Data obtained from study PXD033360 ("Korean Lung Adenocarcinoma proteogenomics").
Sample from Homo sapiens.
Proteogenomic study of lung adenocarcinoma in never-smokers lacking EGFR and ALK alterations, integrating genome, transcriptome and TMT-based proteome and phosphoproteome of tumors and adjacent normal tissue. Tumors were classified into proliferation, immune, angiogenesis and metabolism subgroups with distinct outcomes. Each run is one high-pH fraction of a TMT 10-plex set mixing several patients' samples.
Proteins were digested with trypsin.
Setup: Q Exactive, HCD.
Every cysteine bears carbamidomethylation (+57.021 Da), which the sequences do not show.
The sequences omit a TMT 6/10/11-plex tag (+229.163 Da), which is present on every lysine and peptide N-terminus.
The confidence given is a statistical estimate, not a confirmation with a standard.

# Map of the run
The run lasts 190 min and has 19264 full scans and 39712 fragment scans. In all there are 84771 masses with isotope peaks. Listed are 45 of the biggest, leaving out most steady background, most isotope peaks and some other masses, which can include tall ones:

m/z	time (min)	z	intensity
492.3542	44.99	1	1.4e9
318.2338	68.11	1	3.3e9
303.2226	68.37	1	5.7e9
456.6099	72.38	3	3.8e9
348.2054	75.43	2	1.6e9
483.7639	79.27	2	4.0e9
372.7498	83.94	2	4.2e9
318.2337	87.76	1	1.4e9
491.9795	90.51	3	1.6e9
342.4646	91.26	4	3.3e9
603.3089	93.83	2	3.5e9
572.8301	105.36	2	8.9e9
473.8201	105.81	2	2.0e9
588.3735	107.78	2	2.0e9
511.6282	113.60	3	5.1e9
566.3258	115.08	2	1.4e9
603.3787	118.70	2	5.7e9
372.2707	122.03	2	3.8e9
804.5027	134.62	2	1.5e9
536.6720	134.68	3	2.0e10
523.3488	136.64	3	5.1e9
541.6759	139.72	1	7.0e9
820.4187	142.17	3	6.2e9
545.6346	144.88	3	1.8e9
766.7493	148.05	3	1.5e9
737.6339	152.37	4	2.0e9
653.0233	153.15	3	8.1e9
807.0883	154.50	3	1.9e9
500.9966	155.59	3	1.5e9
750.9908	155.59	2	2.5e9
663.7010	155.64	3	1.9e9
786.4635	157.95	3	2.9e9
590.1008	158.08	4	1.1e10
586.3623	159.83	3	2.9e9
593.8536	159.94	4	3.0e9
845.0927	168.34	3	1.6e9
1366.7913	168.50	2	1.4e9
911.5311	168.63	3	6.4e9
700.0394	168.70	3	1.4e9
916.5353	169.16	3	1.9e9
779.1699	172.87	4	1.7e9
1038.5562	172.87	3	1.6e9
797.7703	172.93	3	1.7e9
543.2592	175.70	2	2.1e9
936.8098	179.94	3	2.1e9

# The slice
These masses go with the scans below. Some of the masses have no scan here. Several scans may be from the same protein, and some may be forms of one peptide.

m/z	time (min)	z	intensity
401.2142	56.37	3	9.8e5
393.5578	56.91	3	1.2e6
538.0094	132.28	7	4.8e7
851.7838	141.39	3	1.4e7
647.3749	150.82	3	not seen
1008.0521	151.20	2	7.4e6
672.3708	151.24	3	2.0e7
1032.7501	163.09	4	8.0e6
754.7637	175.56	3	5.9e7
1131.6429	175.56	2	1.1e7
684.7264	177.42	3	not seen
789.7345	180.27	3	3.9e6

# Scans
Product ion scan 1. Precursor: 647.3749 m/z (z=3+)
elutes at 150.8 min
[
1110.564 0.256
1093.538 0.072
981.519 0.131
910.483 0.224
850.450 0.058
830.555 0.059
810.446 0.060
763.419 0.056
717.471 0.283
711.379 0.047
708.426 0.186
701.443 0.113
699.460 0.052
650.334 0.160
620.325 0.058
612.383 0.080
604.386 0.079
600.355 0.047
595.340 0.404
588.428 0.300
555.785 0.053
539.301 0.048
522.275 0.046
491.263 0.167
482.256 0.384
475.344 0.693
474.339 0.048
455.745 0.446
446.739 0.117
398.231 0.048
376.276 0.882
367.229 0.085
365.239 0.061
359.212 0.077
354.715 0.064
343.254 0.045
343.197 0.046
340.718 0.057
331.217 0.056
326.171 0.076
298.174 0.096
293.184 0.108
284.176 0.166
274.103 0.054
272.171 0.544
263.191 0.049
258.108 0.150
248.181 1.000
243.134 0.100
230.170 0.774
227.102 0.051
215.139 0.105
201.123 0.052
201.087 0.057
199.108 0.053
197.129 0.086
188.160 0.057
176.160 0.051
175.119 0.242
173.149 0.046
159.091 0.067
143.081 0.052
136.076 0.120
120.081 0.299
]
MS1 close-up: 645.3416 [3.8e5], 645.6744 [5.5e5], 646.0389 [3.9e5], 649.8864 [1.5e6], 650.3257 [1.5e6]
Top candidate: HDIISDAEIEIVK
Chance of being right: 99%
Competing matches: none found
Source protein: Isoform 2 of Prolyl 4-hydroxylase subunit alpha-1 (P4HA1, P13674-2) (or a close relative)
Assigned peaks:
[
1110.564 0.256 = b8
1093.538 0.072 = ?
981.519 0.131 = b7
910.483 0.224 = b6
850.450 0.058 = ?
830.555 0.059 = y5
810.446 0.060 = ?
763.419 0.056 = ?
717.471 0.283 = y4
711.379 0.047 = ?
708.426 0.186 = b4
701.443 0.113 = ?
699.460 0.052 = y4-H2O
650.334 0.160 = ?
620.325 0.058 = ?
612.383 0.080 = ?
604.386 0.079 = ?
600.355 0.047 = ?
595.340 0.404 = b3
588.428 0.300 = y3
555.785 0.053 = b8 2+
539.301 0.048 = ?
522.275 0.046 = ?
491.263 0.167 = b7 2+
482.256 0.384 = b2
475.344 0.693 = y2
474.339 0.048 = ?
455.745 0.446 = b6 2+
446.739 0.117 = b6-H2O 2+
398.231 0.048 = b5 2+
376.276 0.882 = y1
367.229 0.085 = b1
365.239 0.061 = ?
359.212 0.077 = ?
354.715 0.064 = b4 2+
343.254 0.045 = ?
343.197 0.046 = ?
340.718 0.057 = ?
331.217 0.056 = ?
326.171 0.076 = ?
298.174 0.096 = b3 2+
293.184 0.108 = ?
284.176 0.166 = ?
274.103 0.054 = internal SDA
272.171 0.544 = ?
263.191 0.049 = ?
258.108 0.150 = ?
248.181 1.000 = ?
243.134 0.100 = internal EI
230.170 0.774 = tag ion
227.102 0.051 = ?
215.139 0.105 = internal EI-CO
201.123 0.052 = internal IS
201.087 0.057 = internal AE
199.108 0.053 = ?
197.129 0.086 = ?
188.160 0.057 = ?
176.160 0.051 = ?
175.119 0.242 = ?
173.149 0.046 = ?
159.091 0.067 = ?
143.081 0.052 = ?
136.076 0.120 = ?
120.081 0.299 = ?
]

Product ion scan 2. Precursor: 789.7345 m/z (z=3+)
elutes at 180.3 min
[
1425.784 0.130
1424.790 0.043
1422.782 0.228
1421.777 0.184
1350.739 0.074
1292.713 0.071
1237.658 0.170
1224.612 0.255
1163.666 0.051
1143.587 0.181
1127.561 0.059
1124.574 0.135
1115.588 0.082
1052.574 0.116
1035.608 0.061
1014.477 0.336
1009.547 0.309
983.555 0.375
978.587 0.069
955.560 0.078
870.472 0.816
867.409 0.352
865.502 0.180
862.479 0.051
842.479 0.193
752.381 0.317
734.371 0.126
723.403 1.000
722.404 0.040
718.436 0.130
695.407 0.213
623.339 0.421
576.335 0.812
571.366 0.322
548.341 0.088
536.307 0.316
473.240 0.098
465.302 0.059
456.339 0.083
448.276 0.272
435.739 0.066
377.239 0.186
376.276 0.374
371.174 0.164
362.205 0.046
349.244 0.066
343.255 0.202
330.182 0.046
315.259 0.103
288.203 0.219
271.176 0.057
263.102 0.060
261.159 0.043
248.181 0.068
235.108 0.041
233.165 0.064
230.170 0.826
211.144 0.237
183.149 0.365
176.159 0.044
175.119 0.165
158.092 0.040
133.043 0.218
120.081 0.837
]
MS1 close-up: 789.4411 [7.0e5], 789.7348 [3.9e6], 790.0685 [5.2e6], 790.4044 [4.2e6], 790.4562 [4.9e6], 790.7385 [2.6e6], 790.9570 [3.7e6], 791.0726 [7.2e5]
Top candidate: FAQFFLCPLFDESCK
Chance of being right: 99%
Competing matches: none found
Source protein: Insulin-degrading enzyme (IDE, P14735)
Assigned peaks:
[
1425.784 0.130 = ?
1424.790 0.043 = ?
1422.782 0.228 = ?
1421.777 0.184 = ?
1350.739 0.074 = ?
1292.713 0.071 = ?
1237.658 0.170 = ?
1224.612 0.255 = y8
1163.666 0.051 = ?
1143.587 0.181 = b7
1127.561 0.059 = y7
1124.574 0.135 = ?
1115.588 0.082 = a7
1052.574 0.116 = ?
1035.608 0.061 = ?
1014.477 0.336 = y6
1009.547 0.309 = ?
983.555 0.375 = b6
978.587 0.069 = ?
955.560 0.078 = a6
870.472 0.816 = b5
867.409 0.352 = y5
865.502 0.180 = ?
862.479 0.051 = ?
842.479 0.193 = a5
752.381 0.317 = y4
734.371 0.126 = y4-H2O
723.403 1.000 = b4
722.404 0.040 = ?
718.436 0.130 = ?
695.407 0.213 = a4
623.339 0.421 = y3
576.335 0.812 = b3
571.366 0.322 = ?
548.341 0.088 = a3
536.307 0.316 = y2
473.240 0.098 = internal PLFD
465.302 0.059 = ?
456.339 0.083 = ?
448.276 0.272 = b2
435.739 0.066 = ?
377.239 0.186 = b1
376.276 0.374 = y1
371.174 0.164 = internal LCP
362.205 0.046 = ?
349.244 0.066 = a1
343.255 0.202 = ?
330.182 0.046 = ?
315.259 0.103 = ?
288.203 0.219 = ?
271.176 0.057 = ?
263.102 0.060 = internal FD
261.159 0.043 = internal FL
248.181 0.068 = ?
235.108 0.041 = internal FD-CO
233.165 0.064 = internal FL-CO
230.170 0.826 = tag ion
211.144 0.237 = internal PL
183.149 0.365 = internal PL-CO
176.159 0.044 = ?
175.119 0.165 = ?
158.092 0.040 = ?
133.043 0.218 = imm. C(cam)
120.081 0.837 = imm. F
]

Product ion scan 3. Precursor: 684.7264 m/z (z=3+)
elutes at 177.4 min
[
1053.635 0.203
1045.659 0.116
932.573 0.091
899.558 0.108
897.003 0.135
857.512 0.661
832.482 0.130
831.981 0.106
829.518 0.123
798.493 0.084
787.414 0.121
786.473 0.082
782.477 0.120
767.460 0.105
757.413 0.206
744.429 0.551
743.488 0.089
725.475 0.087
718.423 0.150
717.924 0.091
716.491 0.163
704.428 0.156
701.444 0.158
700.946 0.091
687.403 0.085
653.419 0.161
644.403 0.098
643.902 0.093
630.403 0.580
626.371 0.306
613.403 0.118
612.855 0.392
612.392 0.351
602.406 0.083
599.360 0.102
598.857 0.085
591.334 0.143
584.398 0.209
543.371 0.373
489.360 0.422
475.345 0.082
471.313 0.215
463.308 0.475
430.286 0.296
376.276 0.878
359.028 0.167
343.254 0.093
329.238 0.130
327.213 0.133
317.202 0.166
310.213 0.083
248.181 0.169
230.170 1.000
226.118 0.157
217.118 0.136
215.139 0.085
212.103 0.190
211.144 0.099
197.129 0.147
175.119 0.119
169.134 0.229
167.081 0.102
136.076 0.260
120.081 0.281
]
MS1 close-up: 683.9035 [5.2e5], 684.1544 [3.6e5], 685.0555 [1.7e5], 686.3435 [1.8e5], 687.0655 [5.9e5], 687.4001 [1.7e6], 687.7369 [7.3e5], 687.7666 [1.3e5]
Top candidate: LQLCLPVLEMYSK
Chance of being right: 99%
Competing matches: none found
Source protein: Exocyst complex component 6 (EXOC6, Q8TAG9)
Assigned peaks:
[
1053.635 0.203 = b7
1045.659 0.116 = ?
932.573 0.091 = ?
899.558 0.108 = ?
897.003 0.135 = ?
857.512 0.661 = b5
832.482 0.130 = ?
831.981 0.106 = ?
829.518 0.123 = a5
798.493 0.084 = ?
787.414 0.121 = ?
786.473 0.082 = ?
782.477 0.120 = ?
767.460 0.105 = ?
757.413 0.206 = y4
744.429 0.551 = b4
743.488 0.089 = ?
725.475 0.087 = ?
718.423 0.150 = ?
717.924 0.091 = ?
716.491 0.163 = ?
704.428 0.156 = ?
701.444 0.158 = ?
700.946 0.091 = ?
687.403 0.085 = ?
653.419 0.161 = ?
644.403 0.098 = ?
643.902 0.093 = ?
630.403 0.580 = ?
626.371 0.306 = y3
613.403 0.118 = ?
612.855 0.392 = ?
612.392 0.351 = ?
602.406 0.083 = ?
599.360 0.102 = ?
598.857 0.085 = ?
591.334 0.143 = ?
584.398 0.209 = b3
543.371 0.373 = ?
489.360 0.422 = ?
475.345 0.082 = ?
471.313 0.215 = b2
463.308 0.475 = y2
430.286 0.296 = ?
376.276 0.878 = y1
359.028 0.167 = ?
343.254 0.093 = b1
329.238 0.130 = ?
327.213 0.133 = ?
317.202 0.166 = ?
310.213 0.083 = internal LPV
248.181 0.169 = ?
230.170 1.000 = tag ion
226.118 0.157 = ?
217.118 0.136 = ?
215.139 0.085 = ?
212.103 0.190 = ?
211.144 0.099 = ?
197.129 0.147 = ?
175.119 0.119 = ?
169.134 0.229 = ?
167.081 0.102 = ?
136.076 0.260 = imm. Y
120.081 0.281 = ?
]

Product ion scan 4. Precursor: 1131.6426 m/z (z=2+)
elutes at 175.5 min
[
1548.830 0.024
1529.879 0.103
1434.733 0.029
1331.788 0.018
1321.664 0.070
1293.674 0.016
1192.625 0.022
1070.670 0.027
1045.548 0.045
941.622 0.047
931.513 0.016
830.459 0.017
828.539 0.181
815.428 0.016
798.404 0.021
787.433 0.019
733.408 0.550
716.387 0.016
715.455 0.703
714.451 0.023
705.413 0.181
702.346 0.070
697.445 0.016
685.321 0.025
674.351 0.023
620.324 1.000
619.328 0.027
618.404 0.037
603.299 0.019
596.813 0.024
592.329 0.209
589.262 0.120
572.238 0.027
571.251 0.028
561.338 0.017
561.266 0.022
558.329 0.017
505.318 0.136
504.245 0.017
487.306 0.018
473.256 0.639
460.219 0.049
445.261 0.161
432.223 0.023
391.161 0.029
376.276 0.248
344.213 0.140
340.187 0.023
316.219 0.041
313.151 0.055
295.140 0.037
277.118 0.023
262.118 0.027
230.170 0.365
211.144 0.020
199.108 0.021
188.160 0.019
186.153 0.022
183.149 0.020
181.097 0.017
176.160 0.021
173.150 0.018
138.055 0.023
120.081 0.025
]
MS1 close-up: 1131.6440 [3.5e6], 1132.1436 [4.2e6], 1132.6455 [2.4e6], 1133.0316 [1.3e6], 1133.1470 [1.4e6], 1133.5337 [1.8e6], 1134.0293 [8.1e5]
Top candidate: NEFIPTNFEILPLEK
Chance of being right: 99%
Competing matches: none found
Source protein: Insulin-degrading enzyme (IDE, P14735)
Assigned peaks:
[
1548.830 0.024 = ?
1529.879 0.103 = y11
1434.733 0.029 = ?
1331.788 0.018 = y9
1321.664 0.070 = b9
1293.674 0.016 = a9
1192.625 0.022 = b8
1070.670 0.027 = y7
1045.548 0.045 = b7
941.622 0.047 = y6
931.513 0.016 = b6
830.459 0.017 = b5
828.539 0.181 = y5
815.428 0.016 = ?
798.404 0.021 = ?
787.433 0.019 = ?
733.408 0.550 = b4
716.387 0.016 = b4-NH3
715.455 0.703 = y4
714.451 0.023 = ?
705.413 0.181 = a4
702.346 0.070 = internal PTNFEI
697.445 0.016 = y4-H2O
685.321 0.025 = ?
674.351 0.023 = ?
620.324 1.000 = b3
619.328 0.027 = ?
618.404 0.037 = y3
603.299 0.019 = b3-NH3
596.813 0.024 = ?
592.329 0.209 = a3
589.262 0.120 = internal PTNFE
572.238 0.027 = ?
571.251 0.028 = ?
561.338 0.017 = ?
561.266 0.022 = ?
558.329 0.017 = ?
505.318 0.136 = y2
504.245 0.017 = internal NFEI
487.306 0.018 = y2-H2O
473.256 0.639 = b2
460.219 0.049 = internal PTNF
445.261 0.161 = a2
432.223 0.023 = ?
391.161 0.029 = internal NFE
376.276 0.248 = y1
344.213 0.140 = b1
340.187 0.023 = internal PLE
316.219 0.041 = a1
313.151 0.055 = internal PTN
295.140 0.037 = internal PTN-H2O
277.118 0.023 = internal EF
262.118 0.027 = internal NF
230.170 0.365 = tag ion
211.144 0.020 = internal IP
199.108 0.021 = internal PT
188.160 0.019 = ?
186.153 0.022 = ?
183.149 0.020 = internal IP-CO
181.097 0.017 = internal PT-H2O
176.160 0.021 = ?
173.150 0.018 = ?
138.055 0.023 = ?
120.081 0.025 = imm. F
]

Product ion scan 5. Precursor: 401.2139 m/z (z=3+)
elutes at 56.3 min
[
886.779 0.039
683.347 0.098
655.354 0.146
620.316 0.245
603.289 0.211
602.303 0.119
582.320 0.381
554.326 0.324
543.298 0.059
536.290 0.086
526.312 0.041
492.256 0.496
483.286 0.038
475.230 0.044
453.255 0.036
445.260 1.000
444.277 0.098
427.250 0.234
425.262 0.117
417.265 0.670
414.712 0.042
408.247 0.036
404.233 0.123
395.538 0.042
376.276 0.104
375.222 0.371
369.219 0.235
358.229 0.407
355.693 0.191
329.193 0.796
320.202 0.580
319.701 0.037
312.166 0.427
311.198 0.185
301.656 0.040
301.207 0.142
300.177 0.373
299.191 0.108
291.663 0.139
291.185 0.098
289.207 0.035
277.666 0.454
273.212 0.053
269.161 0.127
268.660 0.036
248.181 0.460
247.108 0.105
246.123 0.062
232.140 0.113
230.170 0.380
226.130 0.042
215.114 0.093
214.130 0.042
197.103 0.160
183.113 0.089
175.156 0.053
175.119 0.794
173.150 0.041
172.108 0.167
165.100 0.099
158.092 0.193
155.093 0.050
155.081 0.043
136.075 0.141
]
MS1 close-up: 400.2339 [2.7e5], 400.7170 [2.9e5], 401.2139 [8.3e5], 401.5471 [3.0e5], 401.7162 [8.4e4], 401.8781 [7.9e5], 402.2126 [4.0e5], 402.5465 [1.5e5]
Top candidate: AGSHQYPGR
Chance of being right: 99%
Competing matches: none found
Source protein: Golgi resident protein GCP60 (ACBD3, Q9H3P7)
Assigned peaks:
[
886.779 0.039 = ?
683.347 0.098 = ?
655.354 0.146 = ?
620.316 0.245 = y5
603.289 0.211 = y5-NH3
602.303 0.119 = ?
582.320 0.381 = b4
554.326 0.324 = a4
543.298 0.059 = ?
536.290 0.086 = ?
526.312 0.041 = ?
492.256 0.496 = y4
483.286 0.038 = ?
475.230 0.044 = y4-NH3
453.255 0.036 = ?
445.260 1.000 = b3
444.277 0.098 = ?
427.250 0.234 = b3-H2O
425.262 0.117 = ?
417.265 0.670 = a3
414.712 0.042 = ?
408.247 0.036 = ?
404.233 0.123 = ?
395.538 0.042 = p-NH3 3+
376.276 0.104 = ?
375.222 0.371 = ?
369.219 0.235 = ?
358.229 0.407 = b2
355.693 0.191 = b5 2+
329.193 0.796 = y3
320.202 0.580 = ?
319.701 0.037 = ?
312.166 0.427 = y3-NH3
311.198 0.185 = ?
301.656 0.040 = ?
301.207 0.142 = b1
300.177 0.373 = ?
299.191 0.108 = ?
291.663 0.139 = b4 2+
291.185 0.098 = ?
289.207 0.035 = ?
277.666 0.454 = ?
273.212 0.053 = a1
269.161 0.127 = ?
268.660 0.036 = ?
248.181 0.460 = ?
247.108 0.105 = ?
246.123 0.062 = ?
232.140 0.113 = y2
230.170 0.380 = tag ion
226.130 0.042 = ?
215.114 0.093 = y2-NH3
214.130 0.042 = y2-H2O
197.103 0.160 = ?
183.113 0.089 = ?
175.156 0.053 = ?
175.119 0.794 = y1
173.150 0.041 = ?
172.108 0.167 = ?
165.100 0.099 = y3 2+
158.092 0.193 = y1-NH3
155.093 0.050 = ?
155.081 0.043 = internal PG
136.075 0.141 = imm. Y
]

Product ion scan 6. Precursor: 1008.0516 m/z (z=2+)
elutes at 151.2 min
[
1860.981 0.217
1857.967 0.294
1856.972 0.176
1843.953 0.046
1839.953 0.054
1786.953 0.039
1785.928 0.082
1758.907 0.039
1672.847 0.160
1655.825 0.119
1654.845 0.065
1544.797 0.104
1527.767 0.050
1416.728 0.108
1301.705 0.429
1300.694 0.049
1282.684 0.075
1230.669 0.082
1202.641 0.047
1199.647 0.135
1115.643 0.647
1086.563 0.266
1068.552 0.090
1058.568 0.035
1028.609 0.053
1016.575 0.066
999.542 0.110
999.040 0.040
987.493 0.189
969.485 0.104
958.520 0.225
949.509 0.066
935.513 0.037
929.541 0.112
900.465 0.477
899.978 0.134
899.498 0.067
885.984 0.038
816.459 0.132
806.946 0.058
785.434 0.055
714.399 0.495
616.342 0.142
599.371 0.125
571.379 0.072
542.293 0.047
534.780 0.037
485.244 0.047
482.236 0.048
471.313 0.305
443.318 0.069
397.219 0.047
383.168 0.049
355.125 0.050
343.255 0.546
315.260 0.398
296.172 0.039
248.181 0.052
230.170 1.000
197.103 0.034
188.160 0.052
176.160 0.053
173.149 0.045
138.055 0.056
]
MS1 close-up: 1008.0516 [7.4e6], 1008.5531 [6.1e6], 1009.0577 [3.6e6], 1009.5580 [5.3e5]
Top candidate: IQQDADSVITVGRGEVV
Chance of being right: 99%
Competing matches: none found
Source protein: Golgi resident protein GCP60 (ACBD3, Q9H3P7)
Assigned peaks:
[
1860.981 0.217 = ?
1857.967 0.294 = ?
1856.972 0.176 = ?
1843.953 0.046 = ?
1839.953 0.054 = ?
1786.953 0.039 = ?
1785.928 0.082 = ?
1758.907 0.039 = ?
1672.847 0.160 = y16
1655.825 0.119 = y16-NH3
1654.845 0.065 = y16-H2O
1544.797 0.104 = y15
1527.767 0.050 = y15-NH3
1416.728 0.108 = y14
1301.705 0.429 = y13
1300.694 0.049 = b10
1282.684 0.075 = b10-H2O
1230.669 0.082 = y12
1202.641 0.047 = ?
1199.647 0.135 = b9
1115.643 0.647 = y11
1086.563 0.266 = b8
1068.552 0.090 = b8-H2O
1058.568 0.035 = a8
1028.609 0.053 = y10
1016.575 0.066 = ?
999.542 0.110 = p-NH3 2+
999.040 0.040 = p-H2O 2+
987.493 0.189 = b7
969.485 0.104 = b7-H2O
958.520 0.225 = ?
949.509 0.066 = b16 2+
935.513 0.037 = ?
929.541 0.112 = y9
900.465 0.477 = b6
899.978 0.134 = b15 2+
899.498 0.067 = ?
885.984 0.038 = ?
816.459 0.132 = y8
806.946 0.058 = b13 2+
785.434 0.055 = b5
714.399 0.495 = b4
616.342 0.142 = y6
599.371 0.125 = b3
571.379 0.072 = a3
542.293 0.047 = y5-NH3
534.780 0.037 = ?
485.244 0.047 = ?
482.236 0.048 = ?
471.313 0.305 = b2
443.318 0.069 = a2
397.219 0.047 = ?
383.168 0.049 = ?
355.125 0.050 = ?
343.255 0.546 = b1
315.260 0.398 = a1
296.172 0.039 = ?
248.181 0.052 = ?
230.170 1.000 = tag ion
197.103 0.034 = ?
188.160 0.052 = ?
176.160 0.053 = ?
173.149 0.045 = ?
138.055 0.056 = ?
]

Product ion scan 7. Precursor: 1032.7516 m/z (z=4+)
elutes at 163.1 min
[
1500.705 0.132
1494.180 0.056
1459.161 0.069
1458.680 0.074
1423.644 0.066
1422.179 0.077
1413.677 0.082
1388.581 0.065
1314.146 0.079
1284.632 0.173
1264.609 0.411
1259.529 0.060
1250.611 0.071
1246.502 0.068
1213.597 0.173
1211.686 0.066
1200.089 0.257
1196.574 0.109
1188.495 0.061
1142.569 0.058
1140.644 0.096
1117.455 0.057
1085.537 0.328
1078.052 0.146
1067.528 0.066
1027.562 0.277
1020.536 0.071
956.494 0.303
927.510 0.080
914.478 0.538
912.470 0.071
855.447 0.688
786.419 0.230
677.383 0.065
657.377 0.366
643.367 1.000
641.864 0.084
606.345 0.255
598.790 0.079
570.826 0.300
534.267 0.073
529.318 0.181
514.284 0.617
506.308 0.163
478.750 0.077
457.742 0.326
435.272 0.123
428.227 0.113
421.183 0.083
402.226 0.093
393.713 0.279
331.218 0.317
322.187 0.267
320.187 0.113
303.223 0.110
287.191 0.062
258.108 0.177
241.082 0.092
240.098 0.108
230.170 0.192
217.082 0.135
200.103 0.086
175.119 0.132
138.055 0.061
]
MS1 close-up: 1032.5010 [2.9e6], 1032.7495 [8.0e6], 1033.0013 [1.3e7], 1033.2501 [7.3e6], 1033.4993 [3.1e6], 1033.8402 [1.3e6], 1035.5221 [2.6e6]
Top candidate: TPTQEQLLAAAMAAARGEDEDEVSEAQETPDHAIFR selected as M+1
Chance of being right: 99%
Competing matches: none found
Source protein: Adipocyte enhancer-binding protein 1 (AEBP1, Q8IUX7)
Assigned peaks:
[
1500.705 0.132 = y13
1494.180 0.056 = y28 2+
1459.161 0.069 = ?
1458.680 0.074 = ?
1423.644 0.066 = ?
1422.179 0.077 = b25 2+
1413.677 0.082 = y12
1388.581 0.065 = ?
1314.146 0.079 = b23 2+
1284.632 0.173 = y11
1264.609 0.411 = b22 2+
1259.529 0.060 = ?
1250.611 0.071 = ?
1246.502 0.068 = ?
1213.597 0.173 = y10
1211.686 0.066 = b9
1200.089 0.257 = b21 2+
1196.574 0.109 = y10-NH3
1188.495 0.061 = ?
1142.569 0.058 = b20 2+
1140.644 0.096 = b8
1117.455 0.057 = ?
1085.537 0.328 = y9
1078.052 0.146 = b19 2+
1067.528 0.066 = y9-H2O
1027.562 0.277 = b7
1020.536 0.071 = b18 2+
956.494 0.303 = y8
927.510 0.080 = b16 2+
914.478 0.538 = b6
912.470 0.071 = ?
855.447 0.688 = y7
786.419 0.230 = b5
677.383 0.065 = ?
657.377 0.366 = b4
643.367 1.000 = y5
641.864 0.084 = ?
606.345 0.255 = ?
598.790 0.079 = y10-NH3 2+
570.826 0.300 = ?
534.267 0.073 = y9-H2O 2+
529.318 0.181 = b3
514.284 0.617 = ?
506.308 0.163 = y4
478.750 0.077 = y8 2+
457.742 0.326 = ?
435.272 0.123 = y3
428.227 0.113 = y7 2+
421.183 0.083 = internal PDHA
402.226 0.093 = ?
393.713 0.279 = ?
331.218 0.317 = b1
322.187 0.267 = y2
320.187 0.113 = ?
303.223 0.110 = a1
287.191 0.062 = ?
258.108 0.177 = internal QE
241.082 0.092 = ?
240.098 0.108 = internal QE-H2O
230.170 0.192 = tag ion
217.082 0.135 = internal SE
200.103 0.086 = internal AQ
175.119 0.132 = y1
138.055 0.061 = ?
]

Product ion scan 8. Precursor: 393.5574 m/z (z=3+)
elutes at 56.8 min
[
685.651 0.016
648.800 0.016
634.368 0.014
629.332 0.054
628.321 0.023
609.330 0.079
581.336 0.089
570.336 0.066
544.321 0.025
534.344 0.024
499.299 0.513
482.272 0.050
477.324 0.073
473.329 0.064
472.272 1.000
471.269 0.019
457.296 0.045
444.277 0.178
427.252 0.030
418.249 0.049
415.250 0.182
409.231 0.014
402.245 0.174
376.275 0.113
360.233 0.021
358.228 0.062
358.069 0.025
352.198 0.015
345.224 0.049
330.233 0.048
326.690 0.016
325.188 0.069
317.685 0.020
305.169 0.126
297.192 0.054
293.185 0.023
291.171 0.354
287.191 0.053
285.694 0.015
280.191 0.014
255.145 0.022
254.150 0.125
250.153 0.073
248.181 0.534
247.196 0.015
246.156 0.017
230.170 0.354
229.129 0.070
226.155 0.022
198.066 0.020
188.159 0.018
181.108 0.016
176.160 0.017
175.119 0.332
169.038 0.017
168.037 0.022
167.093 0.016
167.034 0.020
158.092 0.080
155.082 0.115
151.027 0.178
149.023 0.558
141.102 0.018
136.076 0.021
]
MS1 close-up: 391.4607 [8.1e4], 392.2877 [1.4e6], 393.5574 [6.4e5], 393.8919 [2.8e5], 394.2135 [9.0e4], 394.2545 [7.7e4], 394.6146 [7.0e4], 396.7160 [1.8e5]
Top candidate: GAGGHAPGVAR
Chance of being right: 99%
Competing matches: none found
Source protein: Heterogeneous nuclear ribonucleoprotein M (HNRNPM, P52272)
Assigned peaks:
[
685.651 0.016 = ?
648.800 0.016 = ?
634.368 0.014 = ?
629.332 0.054 = ?
628.321 0.023 = ?
609.330 0.079 = b5
581.336 0.089 = a5
570.336 0.066 = y6
544.321 0.025 = ?
534.344 0.024 = ?
499.299 0.513 = y5
482.272 0.050 = y5-NH3
477.324 0.073 = ?
473.329 0.064 = ?
472.272 1.000 = b4
471.269 0.019 = ?
457.296 0.045 = ?
444.277 0.178 = a4
427.252 0.030 = ?
418.249 0.049 = ?
415.250 0.182 = b3
409.231 0.014 = ?
402.245 0.174 = y4
376.275 0.113 = ?
360.233 0.021 = ?
358.228 0.062 = b2
358.069 0.025 = ?
352.198 0.015 = ?
345.224 0.049 = y3
330.233 0.048 = a2
326.690 0.016 = ?
325.188 0.069 = internal APGV
317.685 0.020 = ?
305.169 0.126 = b5 2+
297.192 0.054 = ?
293.185 0.023 = ?
291.171 0.354 = ?
287.191 0.053 = b1
285.694 0.015 = ?
280.191 0.014 = ?
255.145 0.022 = ?
254.150 0.125 = internal PGV
250.153 0.073 = y5 2+
248.181 0.534 = ?
247.196 0.015 = ?
246.156 0.017 = y2
230.170 0.354 = tag ion
229.129 0.070 = y2-NH3
226.155 0.022 = ?
198.066 0.020 = ?
188.159 0.018 = ?
181.108 0.016 = ?
176.160 0.017 = ?
175.119 0.332 = y1
169.038 0.017 = ?
168.037 0.022 = ?
167.093 0.016 = ?
167.034 0.020 = ?
158.092 0.080 = y1-NH3
155.082 0.115 = internal PG
151.027 0.178 = ?
149.023 0.558 = ?
141.102 0.018 = ?
136.076 0.021 = ?
]

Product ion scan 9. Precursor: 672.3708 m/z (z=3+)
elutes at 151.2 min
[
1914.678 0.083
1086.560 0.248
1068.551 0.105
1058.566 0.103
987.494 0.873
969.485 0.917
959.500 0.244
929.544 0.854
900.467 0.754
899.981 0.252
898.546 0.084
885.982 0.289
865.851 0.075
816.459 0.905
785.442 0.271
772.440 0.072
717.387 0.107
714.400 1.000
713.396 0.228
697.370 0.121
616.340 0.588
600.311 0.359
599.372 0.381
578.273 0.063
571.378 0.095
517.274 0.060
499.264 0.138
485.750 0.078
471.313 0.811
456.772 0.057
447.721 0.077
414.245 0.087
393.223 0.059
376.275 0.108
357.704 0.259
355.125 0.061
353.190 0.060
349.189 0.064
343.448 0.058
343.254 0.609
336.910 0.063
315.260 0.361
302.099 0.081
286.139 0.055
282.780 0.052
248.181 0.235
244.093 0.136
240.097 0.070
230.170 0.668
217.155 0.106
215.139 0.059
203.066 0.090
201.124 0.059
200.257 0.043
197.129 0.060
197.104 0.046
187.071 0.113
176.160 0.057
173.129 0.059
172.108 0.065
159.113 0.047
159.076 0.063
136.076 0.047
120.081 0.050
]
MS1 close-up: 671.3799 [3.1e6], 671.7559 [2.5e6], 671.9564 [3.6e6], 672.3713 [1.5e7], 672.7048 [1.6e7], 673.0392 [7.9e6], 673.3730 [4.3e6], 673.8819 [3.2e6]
Same neutral mass as scan 6, at another charge and at about the same time. The peaks in common include scan 6's b5, b6, b7, b8, b15 2+, y6, y8 and y9.
Top candidate: IQQDADSVITVGRGEVV
Chance of being right: 99%
Competing matches: none found
Source protein: Golgi resident protein GCP60 (ACBD3, Q9H3P7)
Assigned peaks:
[
1914.678 0.083 = ?
1086.560 0.248 = b8
1068.551 0.105 = b8-H2O
1058.566 0.103 = a8
987.494 0.873 = b7
969.485 0.917 = b7-H2O
959.500 0.244 = a7
929.544 0.854 = y9
900.467 0.754 = b6
899.981 0.252 = b15 2+
898.546 0.084 = ?
885.982 0.289 = ?
865.851 0.075 = ?
816.459 0.905 = y8
785.442 0.271 = b5
772.440 0.072 = ?
717.387 0.107 = ?
714.400 1.000 = b4
713.396 0.228 = ?
697.370 0.121 = b4-NH3
616.340 0.588 = y6
600.311 0.359 = ?
599.372 0.381 = b3
578.273 0.063 = ?
571.378 0.095 = a3
517.274 0.060 = ?
499.264 0.138 = ?
485.750 0.078 = ?
471.313 0.811 = b2
456.772 0.057 = ?
447.721 0.077 = ?
414.245 0.087 = internal TVGR
393.223 0.059 = ?
376.275 0.108 = ?
357.704 0.259 = ?
355.125 0.061 = ?
353.190 0.060 = ?
349.189 0.064 = ?
343.448 0.058 = ?
343.254 0.609 = b1
336.910 0.063 = ?
315.260 0.361 = a1
302.099 0.081 = internal DAD
286.139 0.055 = internal GEV
282.780 0.052 = ?
248.181 0.235 = ?
244.093 0.136 = internal QD
240.097 0.070 = ?
230.170 0.668 = tag ion
217.155 0.106 = y2
215.139 0.059 = internal IT
203.066 0.090 = internal DS
201.124 0.059 = internal TV
200.257 0.043 = ?
197.129 0.060 = internal IT-H2O
197.104 0.046 = ?
187.071 0.113 = internal DA
176.160 0.057 = ?
173.129 0.059 = internal TV-CO
172.108 0.065 = ?
159.113 0.047 = ?
159.076 0.063 = internal DA-CO
136.076 0.047 = ?
120.081 0.050 = ?
]

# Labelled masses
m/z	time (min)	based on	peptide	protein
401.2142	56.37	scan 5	AGSHQYPGR	ACBD3
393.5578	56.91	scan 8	GAGGHAPGVAR	HNRNPM
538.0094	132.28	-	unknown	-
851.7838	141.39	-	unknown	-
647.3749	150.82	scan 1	HDIISDAEIEIVK	P4HA1 (or a close relative)
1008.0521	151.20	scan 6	IQQDADSVITVGRGEVV	ACBD3
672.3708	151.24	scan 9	IQQDADSVITVGRGEVV	ACBD3
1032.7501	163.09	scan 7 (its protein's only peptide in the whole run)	TPTQEQLLAAAMAAARGEDEDEVSEAQETPDHAIFR selected as M+1	AEBP1 (rests on one peptide)
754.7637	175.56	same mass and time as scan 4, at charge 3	NEFIPTNFEILPLEK	IDE
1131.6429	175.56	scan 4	NEFIPTNFEILPLEK	IDE
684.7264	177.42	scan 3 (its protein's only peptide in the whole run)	LQLCLPVLEMYSK	EXOC6 (rests on one peptide)
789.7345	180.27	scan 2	FAQFFLCPLFDESCK	IDE

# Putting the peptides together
- Scans 2 and 4: 2 peptides of Insulin-degrading enzyme (IDE, P14735). These scans cover residues 165-179 and 528-542 of its 1019 residues.
- Scans 5, 6 and 9: 2 peptides of Golgi resident protein GCP60 (ACBD3, Q9H3P7). These scans cover residues 387-403 and 493-501 of its 528 residues.